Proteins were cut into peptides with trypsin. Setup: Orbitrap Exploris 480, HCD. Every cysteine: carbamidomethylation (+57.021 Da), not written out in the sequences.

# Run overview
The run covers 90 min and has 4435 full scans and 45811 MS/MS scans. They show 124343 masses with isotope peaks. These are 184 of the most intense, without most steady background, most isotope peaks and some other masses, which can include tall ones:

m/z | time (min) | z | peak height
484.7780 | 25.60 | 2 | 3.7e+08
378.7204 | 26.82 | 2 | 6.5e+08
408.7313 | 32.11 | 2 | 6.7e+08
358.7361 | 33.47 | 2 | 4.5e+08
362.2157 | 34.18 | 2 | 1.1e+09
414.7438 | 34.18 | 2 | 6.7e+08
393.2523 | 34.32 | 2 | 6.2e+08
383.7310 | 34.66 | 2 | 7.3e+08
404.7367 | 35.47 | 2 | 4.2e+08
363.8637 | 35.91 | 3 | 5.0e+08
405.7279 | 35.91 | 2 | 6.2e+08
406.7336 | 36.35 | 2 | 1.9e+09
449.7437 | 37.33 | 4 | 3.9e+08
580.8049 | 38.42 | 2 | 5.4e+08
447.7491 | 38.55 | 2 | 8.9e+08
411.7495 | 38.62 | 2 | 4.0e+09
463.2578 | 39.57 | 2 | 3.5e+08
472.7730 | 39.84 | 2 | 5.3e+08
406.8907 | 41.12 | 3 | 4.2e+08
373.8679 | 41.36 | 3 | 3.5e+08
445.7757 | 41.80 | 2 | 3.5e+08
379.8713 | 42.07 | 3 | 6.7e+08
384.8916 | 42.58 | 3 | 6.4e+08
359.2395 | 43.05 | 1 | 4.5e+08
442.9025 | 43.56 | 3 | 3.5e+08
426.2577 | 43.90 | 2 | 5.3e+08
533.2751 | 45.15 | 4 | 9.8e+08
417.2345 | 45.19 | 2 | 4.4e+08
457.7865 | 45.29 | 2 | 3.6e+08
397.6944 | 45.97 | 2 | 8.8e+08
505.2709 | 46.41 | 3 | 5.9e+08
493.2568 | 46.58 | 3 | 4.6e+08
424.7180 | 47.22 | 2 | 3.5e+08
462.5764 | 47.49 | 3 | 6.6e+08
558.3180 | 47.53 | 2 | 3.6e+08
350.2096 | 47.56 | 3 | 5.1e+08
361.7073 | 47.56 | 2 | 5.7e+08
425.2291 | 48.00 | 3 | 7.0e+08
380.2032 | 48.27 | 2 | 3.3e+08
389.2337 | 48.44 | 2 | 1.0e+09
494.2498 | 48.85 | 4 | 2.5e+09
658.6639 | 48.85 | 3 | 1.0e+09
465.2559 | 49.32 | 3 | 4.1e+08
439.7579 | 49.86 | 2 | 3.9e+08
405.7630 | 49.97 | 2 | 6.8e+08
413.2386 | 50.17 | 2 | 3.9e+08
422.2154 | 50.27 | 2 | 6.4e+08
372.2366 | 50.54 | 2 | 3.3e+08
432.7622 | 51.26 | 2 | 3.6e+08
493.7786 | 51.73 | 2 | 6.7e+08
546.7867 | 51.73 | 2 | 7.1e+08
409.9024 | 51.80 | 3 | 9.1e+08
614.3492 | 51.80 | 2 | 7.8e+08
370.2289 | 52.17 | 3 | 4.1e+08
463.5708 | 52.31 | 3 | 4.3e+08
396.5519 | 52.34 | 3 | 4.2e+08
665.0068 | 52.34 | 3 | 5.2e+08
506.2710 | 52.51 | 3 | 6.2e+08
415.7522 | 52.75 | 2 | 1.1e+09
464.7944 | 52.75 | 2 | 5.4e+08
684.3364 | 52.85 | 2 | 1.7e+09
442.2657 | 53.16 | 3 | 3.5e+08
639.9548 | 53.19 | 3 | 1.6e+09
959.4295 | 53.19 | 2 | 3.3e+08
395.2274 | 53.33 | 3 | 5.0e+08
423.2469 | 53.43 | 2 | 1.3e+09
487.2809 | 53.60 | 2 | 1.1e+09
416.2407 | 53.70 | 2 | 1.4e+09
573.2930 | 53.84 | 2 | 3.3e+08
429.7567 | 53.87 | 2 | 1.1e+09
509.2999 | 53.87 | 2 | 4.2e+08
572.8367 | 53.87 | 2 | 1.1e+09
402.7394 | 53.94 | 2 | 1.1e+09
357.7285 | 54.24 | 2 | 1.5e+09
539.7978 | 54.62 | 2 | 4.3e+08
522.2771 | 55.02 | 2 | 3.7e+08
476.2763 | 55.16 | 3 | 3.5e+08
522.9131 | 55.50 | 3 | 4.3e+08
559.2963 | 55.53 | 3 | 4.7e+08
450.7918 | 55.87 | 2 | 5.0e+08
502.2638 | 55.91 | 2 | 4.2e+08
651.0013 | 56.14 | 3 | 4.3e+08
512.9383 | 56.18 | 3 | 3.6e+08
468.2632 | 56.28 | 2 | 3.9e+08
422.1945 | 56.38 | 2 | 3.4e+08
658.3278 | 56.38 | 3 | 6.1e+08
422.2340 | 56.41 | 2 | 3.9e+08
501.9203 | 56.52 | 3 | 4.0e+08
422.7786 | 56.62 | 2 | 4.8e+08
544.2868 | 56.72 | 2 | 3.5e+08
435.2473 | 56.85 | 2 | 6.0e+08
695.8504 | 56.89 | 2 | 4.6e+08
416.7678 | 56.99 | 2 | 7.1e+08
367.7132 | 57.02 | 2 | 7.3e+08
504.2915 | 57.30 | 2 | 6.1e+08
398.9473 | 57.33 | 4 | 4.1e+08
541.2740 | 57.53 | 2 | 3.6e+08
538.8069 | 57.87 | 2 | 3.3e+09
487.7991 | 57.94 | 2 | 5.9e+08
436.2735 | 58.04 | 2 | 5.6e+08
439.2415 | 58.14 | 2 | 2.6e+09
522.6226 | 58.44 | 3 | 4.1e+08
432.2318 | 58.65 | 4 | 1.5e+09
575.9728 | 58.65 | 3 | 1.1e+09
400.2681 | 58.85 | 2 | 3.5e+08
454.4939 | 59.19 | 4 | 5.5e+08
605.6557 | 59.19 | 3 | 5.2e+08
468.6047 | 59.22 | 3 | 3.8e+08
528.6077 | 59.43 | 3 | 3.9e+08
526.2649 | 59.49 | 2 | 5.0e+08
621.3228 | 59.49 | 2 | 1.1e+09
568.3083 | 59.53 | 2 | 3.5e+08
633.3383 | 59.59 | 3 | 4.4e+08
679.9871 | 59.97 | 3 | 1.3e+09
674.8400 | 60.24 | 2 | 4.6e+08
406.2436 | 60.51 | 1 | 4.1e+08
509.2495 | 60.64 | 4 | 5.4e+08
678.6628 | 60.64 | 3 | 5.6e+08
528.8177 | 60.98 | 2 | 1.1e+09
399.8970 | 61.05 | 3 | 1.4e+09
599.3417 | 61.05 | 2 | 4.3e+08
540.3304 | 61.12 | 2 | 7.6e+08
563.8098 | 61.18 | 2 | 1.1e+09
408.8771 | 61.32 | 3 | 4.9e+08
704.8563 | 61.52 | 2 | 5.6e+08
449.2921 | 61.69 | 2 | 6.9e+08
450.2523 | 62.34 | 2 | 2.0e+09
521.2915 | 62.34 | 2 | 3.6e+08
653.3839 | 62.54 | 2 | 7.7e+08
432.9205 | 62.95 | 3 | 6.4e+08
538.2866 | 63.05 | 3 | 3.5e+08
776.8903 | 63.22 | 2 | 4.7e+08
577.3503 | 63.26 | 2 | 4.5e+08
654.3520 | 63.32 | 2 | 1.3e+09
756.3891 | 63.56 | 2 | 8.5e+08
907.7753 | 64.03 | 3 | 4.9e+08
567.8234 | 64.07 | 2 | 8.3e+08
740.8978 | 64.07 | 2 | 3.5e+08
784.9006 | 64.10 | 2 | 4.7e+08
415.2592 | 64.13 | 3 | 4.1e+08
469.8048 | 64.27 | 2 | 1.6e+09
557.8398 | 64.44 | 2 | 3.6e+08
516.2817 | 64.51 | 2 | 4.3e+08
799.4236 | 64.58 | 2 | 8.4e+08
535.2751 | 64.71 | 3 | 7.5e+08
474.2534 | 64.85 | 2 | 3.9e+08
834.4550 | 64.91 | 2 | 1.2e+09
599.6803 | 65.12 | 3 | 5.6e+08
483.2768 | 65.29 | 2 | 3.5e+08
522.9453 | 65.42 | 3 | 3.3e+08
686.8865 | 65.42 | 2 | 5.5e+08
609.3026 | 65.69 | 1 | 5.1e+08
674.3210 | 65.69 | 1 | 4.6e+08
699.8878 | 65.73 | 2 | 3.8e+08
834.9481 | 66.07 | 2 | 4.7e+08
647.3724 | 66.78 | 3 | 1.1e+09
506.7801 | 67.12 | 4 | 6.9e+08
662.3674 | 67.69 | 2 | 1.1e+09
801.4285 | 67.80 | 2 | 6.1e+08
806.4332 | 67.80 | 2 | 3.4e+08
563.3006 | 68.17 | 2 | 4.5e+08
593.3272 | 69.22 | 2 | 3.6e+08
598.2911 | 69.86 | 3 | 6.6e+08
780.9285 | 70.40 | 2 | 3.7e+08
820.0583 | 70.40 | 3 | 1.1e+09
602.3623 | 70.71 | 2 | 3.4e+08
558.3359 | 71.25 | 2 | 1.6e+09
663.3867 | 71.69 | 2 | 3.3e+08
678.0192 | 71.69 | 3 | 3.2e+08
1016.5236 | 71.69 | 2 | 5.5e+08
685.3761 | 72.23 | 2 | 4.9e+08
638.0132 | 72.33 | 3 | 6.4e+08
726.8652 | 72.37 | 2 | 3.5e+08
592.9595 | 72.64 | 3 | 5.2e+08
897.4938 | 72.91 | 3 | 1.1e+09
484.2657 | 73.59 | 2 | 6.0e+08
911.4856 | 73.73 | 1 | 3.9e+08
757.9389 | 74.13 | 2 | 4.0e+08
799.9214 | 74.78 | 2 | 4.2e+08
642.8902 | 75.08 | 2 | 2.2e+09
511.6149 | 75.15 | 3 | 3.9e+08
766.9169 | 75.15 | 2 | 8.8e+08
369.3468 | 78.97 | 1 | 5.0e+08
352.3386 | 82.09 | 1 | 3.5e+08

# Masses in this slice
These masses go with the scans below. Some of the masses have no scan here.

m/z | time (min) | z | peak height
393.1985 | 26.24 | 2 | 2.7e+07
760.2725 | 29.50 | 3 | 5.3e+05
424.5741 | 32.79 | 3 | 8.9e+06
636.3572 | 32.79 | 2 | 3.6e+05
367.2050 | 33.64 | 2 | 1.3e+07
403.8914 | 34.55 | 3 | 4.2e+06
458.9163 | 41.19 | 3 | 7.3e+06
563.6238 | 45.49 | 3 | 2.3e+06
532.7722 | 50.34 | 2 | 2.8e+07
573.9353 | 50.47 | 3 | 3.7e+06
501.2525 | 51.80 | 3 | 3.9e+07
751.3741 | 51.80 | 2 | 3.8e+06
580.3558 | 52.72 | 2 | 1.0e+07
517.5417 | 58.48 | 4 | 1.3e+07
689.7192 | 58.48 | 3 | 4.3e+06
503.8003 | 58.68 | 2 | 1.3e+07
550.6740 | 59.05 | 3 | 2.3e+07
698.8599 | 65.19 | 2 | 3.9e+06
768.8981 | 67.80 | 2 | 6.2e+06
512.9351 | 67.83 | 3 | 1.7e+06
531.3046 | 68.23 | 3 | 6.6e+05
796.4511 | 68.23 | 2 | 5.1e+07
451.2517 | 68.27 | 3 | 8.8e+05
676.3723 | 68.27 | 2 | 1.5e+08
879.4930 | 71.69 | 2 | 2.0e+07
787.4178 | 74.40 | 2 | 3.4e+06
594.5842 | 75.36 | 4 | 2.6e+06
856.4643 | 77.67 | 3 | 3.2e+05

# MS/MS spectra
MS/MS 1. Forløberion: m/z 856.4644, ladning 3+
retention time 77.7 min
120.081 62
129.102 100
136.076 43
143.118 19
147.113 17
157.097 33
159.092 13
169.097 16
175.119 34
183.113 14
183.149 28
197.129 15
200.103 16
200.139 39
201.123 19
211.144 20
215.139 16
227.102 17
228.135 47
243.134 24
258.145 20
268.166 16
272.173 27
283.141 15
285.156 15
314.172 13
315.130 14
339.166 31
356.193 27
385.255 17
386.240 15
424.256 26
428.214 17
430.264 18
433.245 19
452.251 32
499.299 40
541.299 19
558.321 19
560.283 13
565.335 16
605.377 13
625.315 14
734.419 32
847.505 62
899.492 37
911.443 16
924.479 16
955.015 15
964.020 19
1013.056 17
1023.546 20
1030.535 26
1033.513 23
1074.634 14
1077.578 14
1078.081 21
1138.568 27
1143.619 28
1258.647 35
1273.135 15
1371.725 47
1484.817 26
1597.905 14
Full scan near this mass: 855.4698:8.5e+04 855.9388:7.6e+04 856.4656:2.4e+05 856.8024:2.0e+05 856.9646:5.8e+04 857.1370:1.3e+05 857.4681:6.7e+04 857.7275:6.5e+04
Best match: GVSGLEVQAELILDLMEEQKLPR, probability 99%
Assigned peaks: {"a2": 129.102, "y11": 1371.725, "y7": 899.492, "y10": 1258.647, "y1": 175.119, "b2": 157.097, "y9": 1143.619, "y2": 272.173, "y8": 1030.535, "y12": 1484.817, "y18++ isotope": 1078.081, "internal SGL": 258.145, "internal EVQA": 428.214, "y17++": 1013.056, "y3": 385.255, "b4-H2O": 283.141, "y16-NH3++": 955.015, "y13": 1597.905, "y18++": 1077.578, "internal AEL": 314.172}

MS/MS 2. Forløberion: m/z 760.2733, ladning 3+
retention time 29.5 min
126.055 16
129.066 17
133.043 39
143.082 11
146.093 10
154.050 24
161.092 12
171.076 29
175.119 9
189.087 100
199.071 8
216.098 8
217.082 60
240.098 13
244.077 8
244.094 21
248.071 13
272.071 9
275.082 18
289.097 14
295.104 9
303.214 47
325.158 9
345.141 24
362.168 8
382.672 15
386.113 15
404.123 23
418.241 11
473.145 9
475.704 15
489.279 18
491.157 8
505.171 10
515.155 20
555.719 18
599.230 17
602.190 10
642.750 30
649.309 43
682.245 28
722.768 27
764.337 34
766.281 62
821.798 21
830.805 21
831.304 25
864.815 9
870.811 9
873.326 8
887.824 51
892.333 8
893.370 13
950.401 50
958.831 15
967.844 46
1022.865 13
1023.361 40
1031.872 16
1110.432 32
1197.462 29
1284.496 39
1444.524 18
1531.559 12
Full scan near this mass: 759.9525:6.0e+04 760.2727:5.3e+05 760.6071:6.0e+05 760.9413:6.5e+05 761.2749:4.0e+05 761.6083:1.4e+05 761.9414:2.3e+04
Best match: SEQCNESCSSCGEDCADRK, probability 99%
Assigned peaks: {"a2": 189.087, "y13++": 766.281, "b2": 217.082, "y15++": 887.824, "y8": 950.401, "y2": 303.214, "y16++": 967.844, "y5": 649.309, "y17-NH3++": 1023.361, "imm. C(cam)": 133.043, "y11": 1284.496, "y6": 764.337, "y9": 1110.432, "y11++": 642.750, "y10": 1197.462, "y12++": 722.768, "y14++ isotope": 831.304, "b3": 345.141, "internal CNE": 404.123, "y14++": 830.805, "y14-H2O++": 821.798, "internal NE": 244.094, "y4": 489.279, "internal CN": 275.082, "y9++": 555.719, "y12": 1444.524, "y10++": 599.230, "y17++": 1031.872, "y6++": 382.672, "internal CNE-H2O": 386.113, "y16-H2O++": 958.831, "y8++": 475.704, "internal QC": 289.097, "internal SC": 248.071, "y17-H2O++": 1022.865, "y13": 1531.559, "y3": 418.241, "b5-NH3": 602.190, "b4": 505.171, "y5++": 325.158, "internal NE-CO": 216.098, "b2-H2O": 199.071, "internal CNES": 491.157}

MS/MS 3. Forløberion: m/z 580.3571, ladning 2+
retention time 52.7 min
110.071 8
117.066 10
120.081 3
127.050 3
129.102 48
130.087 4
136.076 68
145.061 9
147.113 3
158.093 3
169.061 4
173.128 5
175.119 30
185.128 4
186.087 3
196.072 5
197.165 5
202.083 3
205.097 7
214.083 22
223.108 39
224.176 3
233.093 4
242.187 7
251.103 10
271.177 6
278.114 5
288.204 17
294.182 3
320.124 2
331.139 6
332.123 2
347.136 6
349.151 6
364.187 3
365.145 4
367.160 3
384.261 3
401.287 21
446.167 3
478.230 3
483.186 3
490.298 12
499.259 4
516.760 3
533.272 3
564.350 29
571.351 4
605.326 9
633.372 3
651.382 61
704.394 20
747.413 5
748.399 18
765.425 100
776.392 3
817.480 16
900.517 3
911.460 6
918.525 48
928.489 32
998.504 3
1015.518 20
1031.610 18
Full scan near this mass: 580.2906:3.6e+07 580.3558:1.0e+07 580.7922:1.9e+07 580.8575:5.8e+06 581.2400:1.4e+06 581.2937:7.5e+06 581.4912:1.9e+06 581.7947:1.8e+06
Best match: KLTIVDTTLR, probability 99%
Assigned peaks: {"y8": 918.525, "y1": 175.119, "y6": 704.394, "y9": 1031.610, "y2": 288.204, "y7": 817.480, "y4": 490.298, "y5": 605.326, "b2": 242.187, "y2-NH3": 271.177, "precursor-H2O++": 571.351, "y1-NH3": 158.093, "y8-H2O": 900.517, "b2-H2O": 224.176}
Probably co-isolated: GSSYNSYLIR (2+), giving b2 145.061, y3 401.287, y4 564.350, y5 651.382, y6 765.425, y7 928.489, y8 1015.518

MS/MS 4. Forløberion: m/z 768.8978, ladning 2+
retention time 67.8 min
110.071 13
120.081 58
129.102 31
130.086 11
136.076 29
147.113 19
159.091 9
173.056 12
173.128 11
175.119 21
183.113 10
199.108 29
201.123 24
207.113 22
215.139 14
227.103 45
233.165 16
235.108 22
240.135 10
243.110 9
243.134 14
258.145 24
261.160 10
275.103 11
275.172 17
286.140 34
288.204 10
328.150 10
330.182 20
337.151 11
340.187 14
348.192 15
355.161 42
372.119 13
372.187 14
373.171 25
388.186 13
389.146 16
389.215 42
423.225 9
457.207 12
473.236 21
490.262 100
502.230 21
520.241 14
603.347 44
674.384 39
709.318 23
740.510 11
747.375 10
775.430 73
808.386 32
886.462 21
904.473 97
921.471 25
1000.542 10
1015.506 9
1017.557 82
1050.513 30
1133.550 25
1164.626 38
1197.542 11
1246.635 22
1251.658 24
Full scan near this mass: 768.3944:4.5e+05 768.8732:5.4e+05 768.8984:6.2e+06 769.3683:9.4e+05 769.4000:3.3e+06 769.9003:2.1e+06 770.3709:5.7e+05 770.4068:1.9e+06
Best match: GDLSFLETAITNQK, probability 99%
Assigned peaks: {"y4": 490.262, "y8": 904.473, "y9": 1017.557, "y7": 775.430, "imm. F": 120.081, "y5": 603.347, "y3": 389.215, "b4-H2O": 355.161, "y6": 674.384, "y10": 1164.626, "b3": 286.140, "y1-H2O": 129.102, "b4": 373.171, "internal LS": 201.123, "y11": 1251.658, "a3": 258.145, "internal SF-CO": 207.113, "internal SF": 235.108, "y8-H2O": 886.462, "b5-H2O": 502.230, "y4-NH3": 473.236, "internal LSF-H2O": 330.182, "y1": 147.113, "y2": 275.172, "internal FL-CO": 233.165, "internal LSF": 348.192, "internal LE": 243.134, "internal IT": 215.139, "y3-NH3": 372.187, "b5": 520.241, "b2": 173.056, "y1-NH3": 130.086, "internal LS-CO": 173.128, "internal LS-H2O": 183.113, "internal FL": 261.160, "internal NQ": 243.110}

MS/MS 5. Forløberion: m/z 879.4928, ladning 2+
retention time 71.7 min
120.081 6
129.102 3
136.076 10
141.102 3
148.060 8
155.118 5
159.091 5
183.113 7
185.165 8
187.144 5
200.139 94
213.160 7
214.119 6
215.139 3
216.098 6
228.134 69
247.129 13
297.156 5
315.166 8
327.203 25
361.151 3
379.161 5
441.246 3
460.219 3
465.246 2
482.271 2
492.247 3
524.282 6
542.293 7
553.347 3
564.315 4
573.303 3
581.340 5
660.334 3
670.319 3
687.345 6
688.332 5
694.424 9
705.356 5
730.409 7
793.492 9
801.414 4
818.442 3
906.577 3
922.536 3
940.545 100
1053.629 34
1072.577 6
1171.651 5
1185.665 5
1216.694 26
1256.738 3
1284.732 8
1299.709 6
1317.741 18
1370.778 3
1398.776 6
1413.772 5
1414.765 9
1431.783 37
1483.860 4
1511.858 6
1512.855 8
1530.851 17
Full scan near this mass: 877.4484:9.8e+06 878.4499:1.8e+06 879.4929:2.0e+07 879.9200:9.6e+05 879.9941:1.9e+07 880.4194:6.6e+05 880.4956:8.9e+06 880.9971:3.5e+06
Best match: NIVNTYIPIRDVLVE, probability 99%
Assigned peaks: {"y8": 940.545, "a2": 200.139, "b2": 228.134, "y12": 1431.783, "y9": 1053.629, "y10": 1216.694, "b3": 327.203, "y11": 1317.741, "y13": 1530.851, "y2": 247.129, "imm. Y": 136.076, "internal PIRDVL": 694.424, "y12-NH3": 1414.765, "y1": 148.060, "internal VNT": 315.166, "y13-H2O": 1512.855, "internal IV-CO": 185.165, "internal IV": 213.160, "b5": 542.293, "y6": 730.409, "b13": 1511.858, "internal NT": 216.098, "b11": 1299.709, "b5-H2O": 524.282, "b12": 1398.776, "b6-H2O": 687.345, "internal VN": 214.119, "internal PIRDV": 581.340, "b6": 705.356, "internal VNT-H2O": 297.156, "b6-NH3": 688.332, "y12-H2O": 1413.772, "internal NTY": 379.161, "b7-NH3": 801.414, "a13": 1483.860, "b4": 441.246, "b7": 818.442, "y8-H2O": 922.536, "internal NTY-H2O": 361.151, "a12": 1370.778, "internal NTYI": 492.247, "internal PIRD": 482.271}

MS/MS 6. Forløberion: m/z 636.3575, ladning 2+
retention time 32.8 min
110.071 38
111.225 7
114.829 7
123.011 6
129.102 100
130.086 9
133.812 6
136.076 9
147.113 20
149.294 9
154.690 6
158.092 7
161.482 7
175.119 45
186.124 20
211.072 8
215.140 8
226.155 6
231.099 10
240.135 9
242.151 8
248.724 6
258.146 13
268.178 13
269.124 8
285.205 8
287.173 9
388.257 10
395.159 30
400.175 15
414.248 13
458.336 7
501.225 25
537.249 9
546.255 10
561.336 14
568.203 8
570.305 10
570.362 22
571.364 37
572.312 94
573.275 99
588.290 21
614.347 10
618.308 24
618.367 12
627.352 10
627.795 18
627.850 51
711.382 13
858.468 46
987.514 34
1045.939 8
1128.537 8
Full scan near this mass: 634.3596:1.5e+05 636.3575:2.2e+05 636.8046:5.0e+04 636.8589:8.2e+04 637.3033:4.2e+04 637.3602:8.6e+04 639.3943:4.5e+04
Best match: KREPAEITATR, probability 99%
Assigned peaks: {"y10++": 572.312, "precursor-NH3++": 627.850, "y8": 858.468, "y1": 175.119, "y9": 987.514, "y5": 561.336, "b2-NH3": 268.178, "b6": 711.382, "b3": 414.248, "precursor-H2O++": 627.352, "b2": 285.205, "y1-NH3": 158.092}

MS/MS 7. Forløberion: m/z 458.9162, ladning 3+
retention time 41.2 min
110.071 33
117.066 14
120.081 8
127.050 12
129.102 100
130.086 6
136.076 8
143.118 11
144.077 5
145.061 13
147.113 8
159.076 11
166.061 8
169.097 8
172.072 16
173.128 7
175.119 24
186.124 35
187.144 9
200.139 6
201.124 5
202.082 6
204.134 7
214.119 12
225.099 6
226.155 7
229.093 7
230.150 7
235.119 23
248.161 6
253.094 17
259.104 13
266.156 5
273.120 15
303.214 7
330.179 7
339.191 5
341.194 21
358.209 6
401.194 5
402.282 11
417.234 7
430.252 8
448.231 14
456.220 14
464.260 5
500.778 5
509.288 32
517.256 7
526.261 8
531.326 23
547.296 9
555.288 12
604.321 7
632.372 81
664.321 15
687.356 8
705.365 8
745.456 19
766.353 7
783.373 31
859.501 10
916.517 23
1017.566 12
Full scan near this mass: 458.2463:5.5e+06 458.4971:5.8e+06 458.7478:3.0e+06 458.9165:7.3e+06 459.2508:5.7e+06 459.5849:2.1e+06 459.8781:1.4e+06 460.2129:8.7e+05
Best match: GSNVTGNITEVKR, probability 99%
Assigned peaks: {"y5": 632.372, "y9++": 509.288, "y1": 175.119, "y8": 916.517, "y4": 531.326, "y6": 745.456, "internal TGN": 273.120, "a2": 117.066, "b3": 259.104, "b2": 145.061, "y9": 1017.566, "b2-H2O": 127.050, "y3": 402.282, "y7": 859.501, "y7++": 430.252, "y2": 303.214, "y9-NH3++": 500.778}

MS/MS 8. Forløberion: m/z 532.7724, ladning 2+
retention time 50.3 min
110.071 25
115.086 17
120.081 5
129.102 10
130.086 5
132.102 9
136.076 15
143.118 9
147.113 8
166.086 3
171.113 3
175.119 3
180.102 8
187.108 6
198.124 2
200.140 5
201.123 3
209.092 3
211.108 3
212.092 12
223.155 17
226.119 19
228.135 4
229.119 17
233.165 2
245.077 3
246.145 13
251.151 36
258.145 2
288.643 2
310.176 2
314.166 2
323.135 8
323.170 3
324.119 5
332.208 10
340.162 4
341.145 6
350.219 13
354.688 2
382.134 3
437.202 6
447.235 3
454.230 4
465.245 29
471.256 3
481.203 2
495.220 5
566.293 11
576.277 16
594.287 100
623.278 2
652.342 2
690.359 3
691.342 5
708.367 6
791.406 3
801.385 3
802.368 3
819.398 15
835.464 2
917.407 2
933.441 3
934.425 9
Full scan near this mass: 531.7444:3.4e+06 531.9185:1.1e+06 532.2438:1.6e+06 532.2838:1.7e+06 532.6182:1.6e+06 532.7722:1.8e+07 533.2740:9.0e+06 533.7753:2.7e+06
Best match: no peptide assigned

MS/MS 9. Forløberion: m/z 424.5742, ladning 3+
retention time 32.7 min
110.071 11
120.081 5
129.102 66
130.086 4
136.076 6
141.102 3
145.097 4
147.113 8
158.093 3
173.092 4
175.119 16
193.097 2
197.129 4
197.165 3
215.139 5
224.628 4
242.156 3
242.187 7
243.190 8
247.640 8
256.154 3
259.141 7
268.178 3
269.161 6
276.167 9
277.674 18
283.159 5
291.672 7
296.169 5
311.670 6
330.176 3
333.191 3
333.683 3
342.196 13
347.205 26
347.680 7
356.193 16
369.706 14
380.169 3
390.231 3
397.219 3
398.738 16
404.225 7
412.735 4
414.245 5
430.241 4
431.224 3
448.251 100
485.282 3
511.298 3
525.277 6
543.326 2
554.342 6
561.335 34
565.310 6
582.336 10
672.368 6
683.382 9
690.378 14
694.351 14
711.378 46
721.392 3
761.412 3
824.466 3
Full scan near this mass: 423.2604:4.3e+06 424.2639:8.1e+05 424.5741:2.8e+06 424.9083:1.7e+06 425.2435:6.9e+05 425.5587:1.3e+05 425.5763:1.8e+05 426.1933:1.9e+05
The same neutral mass as scan 6, in a different charge state and at about the same time. The peaks in common include that scan's b3, b6, y1 and y5.
Best match: KREPAEITATR, probability 99%
Assigned peaks: {"y4": 448.251, "b6": 711.378, "y5": 561.335, "y3": 347.205, "b6++": 356.193, "y1": 175.119, "y6": 690.378, "b6-NH3": 694.351, "b5": 582.336, "a6": 683.382, "y2": 276.167, "b4-NH3++": 247.640, "y2-NH3": 259.141, "b5++": 291.672, "b7-NH3++": 404.225, "b6-NH3++": 347.680, "a5": 554.342, "y6-H2O": 672.368, "b5-NH3": 565.310, "b3": 414.245, "internal IT": 215.139, "b5-NH3++": 283.159, "internal TA-CO": 145.097, "y4++": 224.628, "internal TA": 173.092, "internal IT-H2O": 197.129, "b7++": 412.735, "y4-H2O": 430.241, "y7": 761.412, "b3-NH3": 397.219, "y1-NH3": 158.093, "b2-NH3": 268.178, "b7": 824.466, "b4++": 256.154, "y3-NH3": 330.176, "y4-NH3": 431.224, "b4": 511.298, "y5-H2O": 543.326}

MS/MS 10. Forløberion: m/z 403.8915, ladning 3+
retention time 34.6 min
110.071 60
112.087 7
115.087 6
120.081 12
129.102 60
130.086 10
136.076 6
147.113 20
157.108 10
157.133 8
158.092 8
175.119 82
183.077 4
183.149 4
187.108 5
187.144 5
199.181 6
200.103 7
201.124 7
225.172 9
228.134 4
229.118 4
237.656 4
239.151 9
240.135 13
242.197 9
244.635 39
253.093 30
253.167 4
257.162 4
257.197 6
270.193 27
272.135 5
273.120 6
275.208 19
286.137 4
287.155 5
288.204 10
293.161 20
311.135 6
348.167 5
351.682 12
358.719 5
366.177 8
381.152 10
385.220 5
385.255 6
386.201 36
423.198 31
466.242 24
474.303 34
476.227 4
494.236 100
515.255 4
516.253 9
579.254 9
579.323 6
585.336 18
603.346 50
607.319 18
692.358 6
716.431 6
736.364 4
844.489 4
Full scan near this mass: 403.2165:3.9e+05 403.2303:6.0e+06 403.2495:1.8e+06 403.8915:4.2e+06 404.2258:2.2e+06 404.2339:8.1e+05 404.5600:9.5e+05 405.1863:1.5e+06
Best match: HDIGAIEAQKK, probability 99%
Assigned peaks: {"b5": 494.236, "y1-H2O": 129.102, "imm. H": 110.071, "y5": 603.346, "y4": 474.303, "b4": 423.198, "b2": 253.093, "a5": 466.242, "y1": 147.113, "y2": 275.208, "y5-H2O": 585.336, "b6": 607.319, "y1-NH3": 130.086, "b3": 366.177, "internal DI-CO": 201.124, "internal AQ": 200.103, "y3-H2O": 385.255, "y6": 716.431, "a6": 579.323, "y2-H2O": 257.197, "b3-H2O": 348.167, "y6++": 358.719, "y4++": 237.656, "y8": 844.489, "b5-H2O": 476.227, "b7": 736.364, "internal QK": 257.162, "internal DI": 229.118}

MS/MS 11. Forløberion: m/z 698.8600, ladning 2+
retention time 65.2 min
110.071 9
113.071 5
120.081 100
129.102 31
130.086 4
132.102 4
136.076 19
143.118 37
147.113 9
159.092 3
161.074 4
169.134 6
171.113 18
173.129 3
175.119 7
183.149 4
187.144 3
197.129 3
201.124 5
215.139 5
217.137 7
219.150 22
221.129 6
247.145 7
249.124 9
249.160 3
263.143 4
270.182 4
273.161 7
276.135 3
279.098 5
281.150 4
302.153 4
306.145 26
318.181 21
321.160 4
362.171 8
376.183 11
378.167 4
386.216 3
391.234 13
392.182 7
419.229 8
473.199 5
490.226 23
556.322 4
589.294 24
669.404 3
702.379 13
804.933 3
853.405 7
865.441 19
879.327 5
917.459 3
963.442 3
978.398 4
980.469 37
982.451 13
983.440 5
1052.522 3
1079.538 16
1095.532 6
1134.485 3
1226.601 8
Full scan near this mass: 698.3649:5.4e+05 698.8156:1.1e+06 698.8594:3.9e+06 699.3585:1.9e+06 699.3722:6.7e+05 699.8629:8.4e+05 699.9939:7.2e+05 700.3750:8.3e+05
Best match: GIFVDYIVNGGDK, probability 99%
Assigned peaks: {"imm. F": 120.081, "y9": 980.469, "a2": 143.118, "y1-H2O": 129.102, "y6": 589.294, "y5": 490.226, "internal FV-CO": 219.150, "b3": 318.181, "y8": 865.441, "imm. Y": 136.076, "b2": 171.113, "y10": 1079.538, "y7": 702.379, "y4": 376.183, "y1": 147.113, "internal FVD": 362.171, "y11": 1226.601, "internal FV": 247.145, "internal DYI": 392.182, "internal DY": 279.098, "y5-NH3": 473.199, "y1-NH3": 130.086, "internal VDY": 378.167, "y9-NH3": 963.442}

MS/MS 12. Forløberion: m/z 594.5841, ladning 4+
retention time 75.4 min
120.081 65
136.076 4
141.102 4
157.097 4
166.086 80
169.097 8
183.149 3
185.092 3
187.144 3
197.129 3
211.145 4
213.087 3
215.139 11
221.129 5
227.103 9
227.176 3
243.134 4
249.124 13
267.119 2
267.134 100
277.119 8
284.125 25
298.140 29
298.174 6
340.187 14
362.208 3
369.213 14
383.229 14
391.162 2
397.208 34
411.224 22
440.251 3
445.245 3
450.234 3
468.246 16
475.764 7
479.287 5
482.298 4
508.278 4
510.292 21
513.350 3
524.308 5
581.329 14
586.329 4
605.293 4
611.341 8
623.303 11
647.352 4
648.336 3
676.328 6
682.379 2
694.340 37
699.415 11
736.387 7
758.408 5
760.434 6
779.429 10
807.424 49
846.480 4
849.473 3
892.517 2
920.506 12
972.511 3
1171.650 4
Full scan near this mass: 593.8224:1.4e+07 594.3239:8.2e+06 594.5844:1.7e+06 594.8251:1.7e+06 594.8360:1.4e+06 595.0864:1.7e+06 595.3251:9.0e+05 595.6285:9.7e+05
Best match: SPLFPGLEIHLPDLFGEIRPK, probability 90%
Assigned peaks: {"imm. F": 120.081, "y6": 699.415, "b3": 298.174, "y10": 1171.650, "y7": 846.480, "a2": 157.097, "y10++": 586.329, "b2": 185.092, "y4": 513.350, "b4": 445.245, "y6-NH3": 682.379}

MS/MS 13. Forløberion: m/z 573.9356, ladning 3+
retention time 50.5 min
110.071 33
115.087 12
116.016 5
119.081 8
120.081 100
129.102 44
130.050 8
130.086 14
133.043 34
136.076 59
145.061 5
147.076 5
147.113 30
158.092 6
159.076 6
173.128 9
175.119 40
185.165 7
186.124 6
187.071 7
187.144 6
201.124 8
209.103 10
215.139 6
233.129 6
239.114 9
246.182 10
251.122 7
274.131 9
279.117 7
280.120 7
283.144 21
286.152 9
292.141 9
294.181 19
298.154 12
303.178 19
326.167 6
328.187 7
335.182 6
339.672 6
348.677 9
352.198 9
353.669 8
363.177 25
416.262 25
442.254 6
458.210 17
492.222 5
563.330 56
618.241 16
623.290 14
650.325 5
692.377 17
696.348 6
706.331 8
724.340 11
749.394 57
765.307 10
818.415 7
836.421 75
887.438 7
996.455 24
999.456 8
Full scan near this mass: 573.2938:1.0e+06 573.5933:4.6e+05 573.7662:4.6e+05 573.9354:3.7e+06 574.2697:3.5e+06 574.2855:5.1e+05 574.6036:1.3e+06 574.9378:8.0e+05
Best match: GPHAPYTCSGEFLQR, probability 99%
Assigned peaks: {"imm. F": 120.081, "y7": 836.421, "imm. Y": 136.076, "y6": 749.394, "y4": 563.330, "y1": 175.119, "imm. C(cam)": 133.043, "imm. H": 110.071, "b4": 363.177, "y3": 416.262, "y8": 996.455, "y2": 303.178, "y5": 692.377, "b6": 623.290, "b7": 724.340, "internal HA": 209.103, "y2-NH3": 286.152, "b3-H2O": 274.131, "b3": 292.141, "b7-H2O++": 353.669, "b7-H2O": 706.331, "internal GE": 187.071, "y7-H2O": 818.415, "a7": 696.348, "a4": 335.182, "y1-NH3": 158.092, "internal GE-CO": 159.076, "internal SG": 145.061}

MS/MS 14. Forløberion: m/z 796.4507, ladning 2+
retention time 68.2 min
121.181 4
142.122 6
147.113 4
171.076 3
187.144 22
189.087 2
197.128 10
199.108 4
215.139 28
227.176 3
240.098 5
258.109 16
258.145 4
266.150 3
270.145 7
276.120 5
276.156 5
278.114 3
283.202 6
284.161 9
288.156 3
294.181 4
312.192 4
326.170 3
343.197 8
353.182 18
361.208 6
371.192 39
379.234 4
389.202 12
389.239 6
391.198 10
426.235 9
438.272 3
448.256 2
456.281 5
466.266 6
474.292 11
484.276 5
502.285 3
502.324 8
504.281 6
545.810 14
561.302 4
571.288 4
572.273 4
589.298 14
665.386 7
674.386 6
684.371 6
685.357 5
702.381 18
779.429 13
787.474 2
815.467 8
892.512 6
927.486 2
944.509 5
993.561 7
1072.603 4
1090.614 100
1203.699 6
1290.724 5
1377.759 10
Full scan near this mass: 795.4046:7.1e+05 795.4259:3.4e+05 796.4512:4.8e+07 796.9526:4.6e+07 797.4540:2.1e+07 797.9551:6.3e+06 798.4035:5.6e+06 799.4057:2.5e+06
Best match: ITSSLPTINYLIEK, probability 99%
Assigned peaks: {"y9": 1090.614, "b4-H2O": 371.192, "b2": 215.139, "a2": 187.144, "internal PTINYL": 702.381, "internal TSS-H2O": 258.109, "internal PTINY": 589.298, "y9++": 545.810, "y6": 779.429, "b4": 389.202, "a5": 474.292, "b2-H2O": 197.128, "internal INY": 391.198, "y12": 1377.759, "b3-H2O": 284.161, "internal PTIN": 426.235, "y4": 502.324, "y5": 665.386, "internal SSL-H2O": 270.145, "y8": 993.561, "y10": 1203.699, "internal INYL": 504.281, "y7": 892.512, "y3": 389.239, "a4": 361.208, "b5-H2O": 484.276, "internal TSS": 276.120, "y2": 276.156, "y11": 1290.724, "y1": 147.113, "y9-H2O": 1072.603, "internal LPT-H2O": 294.181, "y2-H2O": 258.145, "internal PT": 199.108, "internal LPT": 312.192, "b5": 502.285, "internal TS-H2O": 171.076, "internal LI": 227.176, "internal SSL": 288.156, "internal NY": 278.114, "internal TS": 189.087}

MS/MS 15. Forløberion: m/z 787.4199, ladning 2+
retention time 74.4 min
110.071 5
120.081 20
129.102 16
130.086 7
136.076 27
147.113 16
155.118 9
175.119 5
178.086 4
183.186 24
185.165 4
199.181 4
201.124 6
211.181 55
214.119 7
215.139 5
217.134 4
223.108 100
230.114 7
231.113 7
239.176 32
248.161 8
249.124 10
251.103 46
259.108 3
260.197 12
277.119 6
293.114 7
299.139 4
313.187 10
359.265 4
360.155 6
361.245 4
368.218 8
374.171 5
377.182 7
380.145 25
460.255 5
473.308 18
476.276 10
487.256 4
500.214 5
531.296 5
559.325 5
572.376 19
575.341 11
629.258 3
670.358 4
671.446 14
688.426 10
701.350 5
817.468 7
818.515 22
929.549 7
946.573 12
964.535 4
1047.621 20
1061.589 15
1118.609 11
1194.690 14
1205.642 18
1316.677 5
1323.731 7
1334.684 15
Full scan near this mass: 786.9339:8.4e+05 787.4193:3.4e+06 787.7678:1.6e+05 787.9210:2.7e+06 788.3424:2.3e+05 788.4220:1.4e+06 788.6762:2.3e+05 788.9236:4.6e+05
Best match: SYEFTQFVVNVLK, probability 99%
Assigned peaks: {"a2": 223.108, "b2": 251.103, "imm. Y": 136.076, "b3": 380.145, "y7": 818.515, "y9": 1047.621, "imm. F": 120.081, "y5": 572.376, "y4": 473.308, "y1-H2O": 129.102, "y1": 147.113, "y10": 1194.690, "y6": 671.446, "y8": 946.573, "y2": 260.197, "internal VVN": 313.187, "internal FT": 249.124, "internal FTQ": 377.182, "internal VN": 214.119, "internal TQ": 230.114, "y1-NH3": 130.086, "y8-NH3": 929.549, "y11": 1323.731, "internal FT-H2O": 231.113, "internal YE": 293.114, "internal EF": 277.119, "internal FVVN": 460.255, "y3": 359.265, "internal EF-H2O": 259.108}

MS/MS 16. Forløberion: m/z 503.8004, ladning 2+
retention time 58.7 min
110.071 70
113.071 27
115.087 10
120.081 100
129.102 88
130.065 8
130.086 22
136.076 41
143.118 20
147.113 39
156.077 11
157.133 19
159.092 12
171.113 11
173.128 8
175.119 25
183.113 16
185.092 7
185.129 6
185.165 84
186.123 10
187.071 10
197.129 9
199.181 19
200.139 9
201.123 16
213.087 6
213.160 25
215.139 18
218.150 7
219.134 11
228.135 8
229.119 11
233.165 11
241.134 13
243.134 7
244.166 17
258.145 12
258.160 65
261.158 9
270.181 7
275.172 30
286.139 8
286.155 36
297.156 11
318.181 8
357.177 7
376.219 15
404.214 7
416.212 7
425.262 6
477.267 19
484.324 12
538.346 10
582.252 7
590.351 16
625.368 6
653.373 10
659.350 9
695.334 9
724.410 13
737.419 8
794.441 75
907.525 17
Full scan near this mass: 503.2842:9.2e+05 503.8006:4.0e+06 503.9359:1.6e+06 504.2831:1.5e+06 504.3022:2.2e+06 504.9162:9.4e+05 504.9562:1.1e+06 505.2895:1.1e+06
Best match: VLGFLTTQK, probability 99%
Assigned peaks: {"imm. F": 120.081, "y1-H2O": 129.102, "a2": 185.165, "y7": 794.441, "y1": 147.113, "y2": 275.172, "b2": 213.160, "y1-NH3": 130.086, "y4": 477.267, "y8": 907.525, "y5": 590.351, "y3": 376.219, "y2-NH3": 258.145, "internal LGF": 318.181, "y6": 737.419, "b3": 270.181}
Probably co-isolated: QVEGEGLAADLLHR (3+), giving y1 175.119, b2 228.135, b3 357.177, y3 425.262, y4 538.346, y5 653.373, y6 724.410

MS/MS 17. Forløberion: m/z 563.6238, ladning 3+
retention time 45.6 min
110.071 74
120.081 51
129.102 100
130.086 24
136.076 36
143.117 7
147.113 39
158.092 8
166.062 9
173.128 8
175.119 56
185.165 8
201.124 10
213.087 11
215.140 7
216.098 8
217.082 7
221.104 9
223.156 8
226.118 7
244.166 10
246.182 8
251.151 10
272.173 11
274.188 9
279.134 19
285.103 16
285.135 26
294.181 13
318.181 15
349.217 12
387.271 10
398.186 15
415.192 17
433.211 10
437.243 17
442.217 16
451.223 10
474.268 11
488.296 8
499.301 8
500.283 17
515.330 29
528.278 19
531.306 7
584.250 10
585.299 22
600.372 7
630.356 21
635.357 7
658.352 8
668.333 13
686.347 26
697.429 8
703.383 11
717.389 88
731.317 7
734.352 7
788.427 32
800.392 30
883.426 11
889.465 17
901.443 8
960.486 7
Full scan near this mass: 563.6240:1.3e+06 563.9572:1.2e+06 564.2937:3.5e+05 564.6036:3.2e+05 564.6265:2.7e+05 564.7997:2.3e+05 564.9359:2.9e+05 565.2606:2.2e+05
Best match: REEIGTNTASDQLVR, probability 99%
Assigned peaks: {"y6": 717.389, "y1": 175.119, "y7": 788.427, "b7": 800.392, "y4": 515.330, "b6": 686.347, "b5": 585.299, "y5": 630.356, "b4": 528.278, "a4": 500.283, "b3": 415.192, "b8-H2O++": 442.217, "b6-H2O": 668.333, "b8-H2O": 883.426, "b8++": 451.223, "y3": 387.271, "y2": 274.188, "a6": 658.352, "b8": 901.443, "y1-NH3": 158.092}

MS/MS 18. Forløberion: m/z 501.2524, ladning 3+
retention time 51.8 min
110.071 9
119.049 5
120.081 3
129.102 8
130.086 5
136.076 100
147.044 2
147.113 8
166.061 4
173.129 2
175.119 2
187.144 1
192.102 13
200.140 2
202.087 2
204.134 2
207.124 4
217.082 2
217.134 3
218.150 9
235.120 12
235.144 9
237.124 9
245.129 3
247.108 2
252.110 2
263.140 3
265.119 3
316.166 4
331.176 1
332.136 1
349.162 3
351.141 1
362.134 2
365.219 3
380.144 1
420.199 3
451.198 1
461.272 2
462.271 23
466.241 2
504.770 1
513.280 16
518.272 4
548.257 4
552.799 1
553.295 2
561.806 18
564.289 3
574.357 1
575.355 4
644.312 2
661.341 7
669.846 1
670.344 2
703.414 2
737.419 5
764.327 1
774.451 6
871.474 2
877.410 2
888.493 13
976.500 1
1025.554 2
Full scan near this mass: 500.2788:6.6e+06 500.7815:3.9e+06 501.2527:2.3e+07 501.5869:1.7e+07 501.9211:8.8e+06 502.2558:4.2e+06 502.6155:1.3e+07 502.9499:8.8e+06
Best match: YTDPHNAQLPFAK, probability 99%
Assigned peaks: {"imm. Y": 136.076, "y4": 462.271, "y10++": 561.806, "y9++": 513.280, "y8": 888.493, "internal PH": 235.120, "imm. H": 110.071, "y2": 218.150, "a2": 237.124, "y1": 147.113, "y1-H2O": 129.102, "internal PHNAQL": 661.341, "y7": 774.451, "y1-NH3": 130.086, "y5": 575.355, "internal PHNAQ": 548.257, "internal PH-CO": 207.124, "internal PFA": 316.166, "b2": 265.119, "internal PHN": 349.162, "internal PF-CO": 217.134, "y3": 365.219, "imm. F": 120.081, "internal PF": 245.129, "internal PHNA": 420.199, "b2-H2O": 247.108, "y6": 703.414, "internal HN": 252.110, "y10-NH3++": 553.295, "y9": 1025.554, "y2-H2O": 200.140, "b3-H2O": 362.134, "y12++ isotope": 670.344, "internal TD": 217.082, "y8-NH3": 871.474, "y9-NH3++": 504.770, "y12++": 669.846, "b3": 380.144}

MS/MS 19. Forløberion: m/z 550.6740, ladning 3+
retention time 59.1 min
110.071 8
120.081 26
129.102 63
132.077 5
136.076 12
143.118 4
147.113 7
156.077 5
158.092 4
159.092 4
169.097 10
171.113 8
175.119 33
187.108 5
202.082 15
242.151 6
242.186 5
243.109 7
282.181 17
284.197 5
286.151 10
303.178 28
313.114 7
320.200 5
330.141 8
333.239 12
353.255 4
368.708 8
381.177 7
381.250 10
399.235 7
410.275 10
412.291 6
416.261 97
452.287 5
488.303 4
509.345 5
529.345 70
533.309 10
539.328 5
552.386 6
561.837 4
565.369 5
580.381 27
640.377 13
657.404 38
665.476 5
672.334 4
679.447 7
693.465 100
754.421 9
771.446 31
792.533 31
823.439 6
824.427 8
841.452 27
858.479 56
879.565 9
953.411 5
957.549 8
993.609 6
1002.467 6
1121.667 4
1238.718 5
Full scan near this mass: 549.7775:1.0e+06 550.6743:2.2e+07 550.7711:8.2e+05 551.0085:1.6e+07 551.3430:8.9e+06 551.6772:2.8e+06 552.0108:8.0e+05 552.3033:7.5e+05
Best match: LGLKPALVSNQILQR, probability 99%
Assigned peaks: {"b7": 693.465, "y3": 416.261, "y4": 529.345, "y7": 858.479, "y5": 657.404, "y1": 175.119, "b8": 792.533, "y6": 771.446, "y2": 303.178, "b6": 580.381, "y7-NH3": 841.452, "b6-NH3++": 282.181, "internal SN": 202.082, "y5-NH3": 640.377, "internal PALV": 381.250, "internal PA": 169.097, "internal LKPA": 410.275, "y2-NH3": 286.151, "b9": 879.565, "y6-NH3": 754.421, "internal SNQ": 330.141, "y8": 957.549, "b2": 171.113, "internal NQ": 243.109, "y3-NH3": 399.235, "b10": 993.609, "internal QI": 242.151, "b4": 412.291, "a6": 552.386, "y11": 1238.718, "internal LK": 242.186, "internal VS": 187.108, "b3": 284.197, "b5": 509.345, "y1-NH3": 158.092, "b10-H2O++": 488.303, "a2": 143.118, "b11": 1121.667}

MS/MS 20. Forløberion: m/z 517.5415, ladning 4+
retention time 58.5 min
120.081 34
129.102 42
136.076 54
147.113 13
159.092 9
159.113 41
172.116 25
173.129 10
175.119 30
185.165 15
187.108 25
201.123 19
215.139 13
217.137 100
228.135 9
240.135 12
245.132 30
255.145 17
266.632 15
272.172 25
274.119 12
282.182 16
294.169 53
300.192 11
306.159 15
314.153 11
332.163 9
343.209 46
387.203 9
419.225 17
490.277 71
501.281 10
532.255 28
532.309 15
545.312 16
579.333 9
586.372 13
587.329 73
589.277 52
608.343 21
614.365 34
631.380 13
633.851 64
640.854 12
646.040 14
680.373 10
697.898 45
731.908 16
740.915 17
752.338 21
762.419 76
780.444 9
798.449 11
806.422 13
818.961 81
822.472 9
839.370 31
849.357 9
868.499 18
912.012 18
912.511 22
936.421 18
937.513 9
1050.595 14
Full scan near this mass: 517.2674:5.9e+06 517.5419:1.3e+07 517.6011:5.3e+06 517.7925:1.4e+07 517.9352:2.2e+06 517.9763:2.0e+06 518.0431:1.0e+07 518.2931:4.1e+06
Best match: MLSVIEKPRPELSPFAPR, probability 99%
Assigned peaks: {"a2": 217.137, "y14++": 818.961, "y13++": 762.419, "y5": 587.329, "y4": 490.277, "y11++": 633.851, "y5++": 294.169, "y3": 343.209, "y12++": 697.898, "internal SV-CO": 159.113, "imm. F": 120.081, "y1": 175.119, "b2": 245.132, "internal SV": 187.108, "y2": 272.172, "y16++ isotope": 912.511, "y16+++": 608.343, "internal LS": 201.123, "y16++": 912.012, "y15++": 868.499, "y2-NH3": 255.145, "b13++": 740.915, "b13-H2O++": 731.908, "internal LSV-H2O": 282.182, "y17+++": 646.040, "b11++": 640.854, "b3-H2O": 314.153, "internal LSV": 300.192, "internal PRPELS": 680.373, "internal LS-CO": 173.129, "b3": 332.163, "y15+++": 579.333}
Probably co-isolated: KVSWLPSYGPEMR (3+), giving y2 306.159, b4 501.281, y4 532.255, y5 589.277, b5 614.365, y6 752.338, b7 798.449, y7 839.370, y8 936.421

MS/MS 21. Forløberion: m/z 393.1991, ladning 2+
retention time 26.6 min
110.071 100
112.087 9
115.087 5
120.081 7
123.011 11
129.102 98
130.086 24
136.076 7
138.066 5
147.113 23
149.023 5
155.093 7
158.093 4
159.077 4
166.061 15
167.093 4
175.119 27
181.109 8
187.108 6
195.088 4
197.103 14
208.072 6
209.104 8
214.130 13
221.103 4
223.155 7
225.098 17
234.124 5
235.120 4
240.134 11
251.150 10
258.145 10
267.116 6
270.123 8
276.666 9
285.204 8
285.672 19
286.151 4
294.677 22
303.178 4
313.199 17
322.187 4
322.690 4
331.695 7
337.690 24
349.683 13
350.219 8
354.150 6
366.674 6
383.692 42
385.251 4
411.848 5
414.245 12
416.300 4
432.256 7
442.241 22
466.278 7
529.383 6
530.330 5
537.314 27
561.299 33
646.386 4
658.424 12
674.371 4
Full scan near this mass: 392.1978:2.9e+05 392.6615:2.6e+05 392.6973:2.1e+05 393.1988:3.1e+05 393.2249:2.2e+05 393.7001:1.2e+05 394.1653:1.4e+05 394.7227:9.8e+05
Best match: no peptide assigned

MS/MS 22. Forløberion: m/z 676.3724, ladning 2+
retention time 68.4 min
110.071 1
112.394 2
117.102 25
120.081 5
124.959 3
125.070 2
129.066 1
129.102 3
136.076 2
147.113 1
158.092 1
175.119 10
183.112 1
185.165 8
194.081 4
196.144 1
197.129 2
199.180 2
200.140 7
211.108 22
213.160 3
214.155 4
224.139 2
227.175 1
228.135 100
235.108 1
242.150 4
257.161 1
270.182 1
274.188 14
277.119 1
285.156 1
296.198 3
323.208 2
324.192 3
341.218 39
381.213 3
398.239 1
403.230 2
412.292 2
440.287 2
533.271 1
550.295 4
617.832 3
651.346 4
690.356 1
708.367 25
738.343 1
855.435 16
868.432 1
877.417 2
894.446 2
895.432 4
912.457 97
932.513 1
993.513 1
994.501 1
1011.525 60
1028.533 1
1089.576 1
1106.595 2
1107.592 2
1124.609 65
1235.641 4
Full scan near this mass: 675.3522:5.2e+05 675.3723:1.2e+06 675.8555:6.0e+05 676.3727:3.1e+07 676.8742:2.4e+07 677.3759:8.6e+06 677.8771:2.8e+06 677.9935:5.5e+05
Best match: VQLVGFGTFEVR, probability 99%
Assigned peaks: {"b2": 228.135, "y8": 912.457, "y10": 1124.609, "y9": 1011.525, "b3": 341.218, "y6": 708.367, "b2-NH3": 211.108, "y7": 855.435, "y2": 274.188, "y1": 175.119, "internal LV-CO": 185.165, "a2": 200.140, "imm. F": 120.081, "internal QL": 242.150, "y5": 651.346, "y8-NH3": 895.432, "internal QL-CO": 214.155, "y4": 550.295, "y11-NH3": 1235.641, "b3-NH3": 324.192, "y11-H2O++": 617.832, "internal LV": 213.160, "b3-H2O": 323.208, "y8-H2O": 894.446, "y3": 403.230, "y10-NH3": 1107.592, "a4": 412.292, "y10-H2O": 1106.595, "b4": 440.287, "internal FE": 277.119, "internal QLVG": 398.239, "y4-NH3": 533.271, "y9-H2O": 993.513, "y9-NH3": 994.501, "y2-NH3": 257.161, "y6-H2O": 690.356, "internal LVG": 270.182, "y1-NH3": 158.092}

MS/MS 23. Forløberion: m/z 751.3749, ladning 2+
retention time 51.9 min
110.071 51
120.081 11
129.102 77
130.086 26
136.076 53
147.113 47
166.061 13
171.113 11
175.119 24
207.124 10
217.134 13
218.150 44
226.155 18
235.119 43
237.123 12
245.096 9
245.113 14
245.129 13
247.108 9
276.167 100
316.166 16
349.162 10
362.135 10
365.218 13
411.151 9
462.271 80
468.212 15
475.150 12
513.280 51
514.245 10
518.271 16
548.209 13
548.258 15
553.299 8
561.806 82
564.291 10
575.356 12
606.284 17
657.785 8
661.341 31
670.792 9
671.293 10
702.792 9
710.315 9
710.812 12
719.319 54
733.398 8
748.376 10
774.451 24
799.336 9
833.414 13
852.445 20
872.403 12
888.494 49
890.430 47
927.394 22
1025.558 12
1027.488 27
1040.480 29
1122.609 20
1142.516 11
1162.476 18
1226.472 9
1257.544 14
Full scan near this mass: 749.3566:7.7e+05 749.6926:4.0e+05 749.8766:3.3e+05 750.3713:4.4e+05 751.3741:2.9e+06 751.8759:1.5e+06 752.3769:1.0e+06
Same neutral mass as scan 18, at another charge and at about the same time. The peaks in common include that scan's y3, y4, y5, y7, y8, y9, y9++ and y10++.
Best match: YTDPHNAQLPFAK, probability 99%
Assigned peaks: {"y10++": 561.806, "y4": 462.271, "y1-H2O": 129.102, "imm. Y": 136.076, "imm. H": 110.071, "y9++": 513.280, "y8": 888.494, "y1": 147.113, "y2": 218.150, "internal PH": 235.119, "internal PHNAQL": 661.341, "b9": 1040.480, "y1-NH3": 130.086, "y7": 774.451, "b8": 927.394, "y10": 1122.609, "internal PFA": 316.166, "internal PHNAQ": 548.258, "internal PF": 245.129, "y3": 365.218, "internal PF-CO": 217.134, "y5": 575.356, "a2": 237.123, "y9": 1025.558, "imm. F": 120.081, "internal PHN": 349.162, "b3-H2O": 362.135, "internal PH-CO": 207.124, "b2-H2O": 247.108, "b7": 799.336, "y10-NH3++": 553.299}

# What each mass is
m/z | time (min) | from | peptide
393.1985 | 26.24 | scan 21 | unassigned
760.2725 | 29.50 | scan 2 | SEQCNESCSSCGEDCADRK
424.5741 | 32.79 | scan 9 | KREPAEITATR
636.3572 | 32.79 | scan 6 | KREPAEITATR
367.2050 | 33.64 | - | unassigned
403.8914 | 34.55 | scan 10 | HDIGAIEAQKK
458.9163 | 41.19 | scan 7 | GSNVTGNITEVKR
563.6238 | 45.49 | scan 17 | REEIGTNTASDQLVR
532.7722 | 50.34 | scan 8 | unassigned
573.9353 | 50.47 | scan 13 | GPHAPYTCSGEFLQR
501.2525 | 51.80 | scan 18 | YTDPHNAQLPFAK
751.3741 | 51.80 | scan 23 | YTDPHNAQLPFAK
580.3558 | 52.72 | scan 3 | KLTIVDTTLR
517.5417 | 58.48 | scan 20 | MLSVIEKPRPELSPFAPR
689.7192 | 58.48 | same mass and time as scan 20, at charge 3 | MLSVIEKPRPELSPFAPR
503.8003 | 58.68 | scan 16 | VLGFLTTQK
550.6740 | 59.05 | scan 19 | LGLKPALVSNQILQR
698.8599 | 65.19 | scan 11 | GIFVDYIVNGGDK
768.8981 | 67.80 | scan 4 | GDLSFLETAITNQK
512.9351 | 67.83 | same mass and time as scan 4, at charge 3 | GDLSFLETAITNQK
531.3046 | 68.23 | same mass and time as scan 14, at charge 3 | ITSSLPTINYLIEK
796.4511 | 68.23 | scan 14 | ITSSLPTINYLIEK
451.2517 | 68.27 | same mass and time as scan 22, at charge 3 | VQLVGFGTFEVR
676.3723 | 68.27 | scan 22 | VQLVGFGTFEVR
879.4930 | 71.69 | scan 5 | NIVNTYIPIRDVLVE
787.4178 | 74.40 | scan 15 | SYEFTQFVVNVLK
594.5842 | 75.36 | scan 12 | SPLFPGLEIHLPDLFGEIRPK
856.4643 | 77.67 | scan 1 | GVSGLEVQAELILDLMEEQKLPR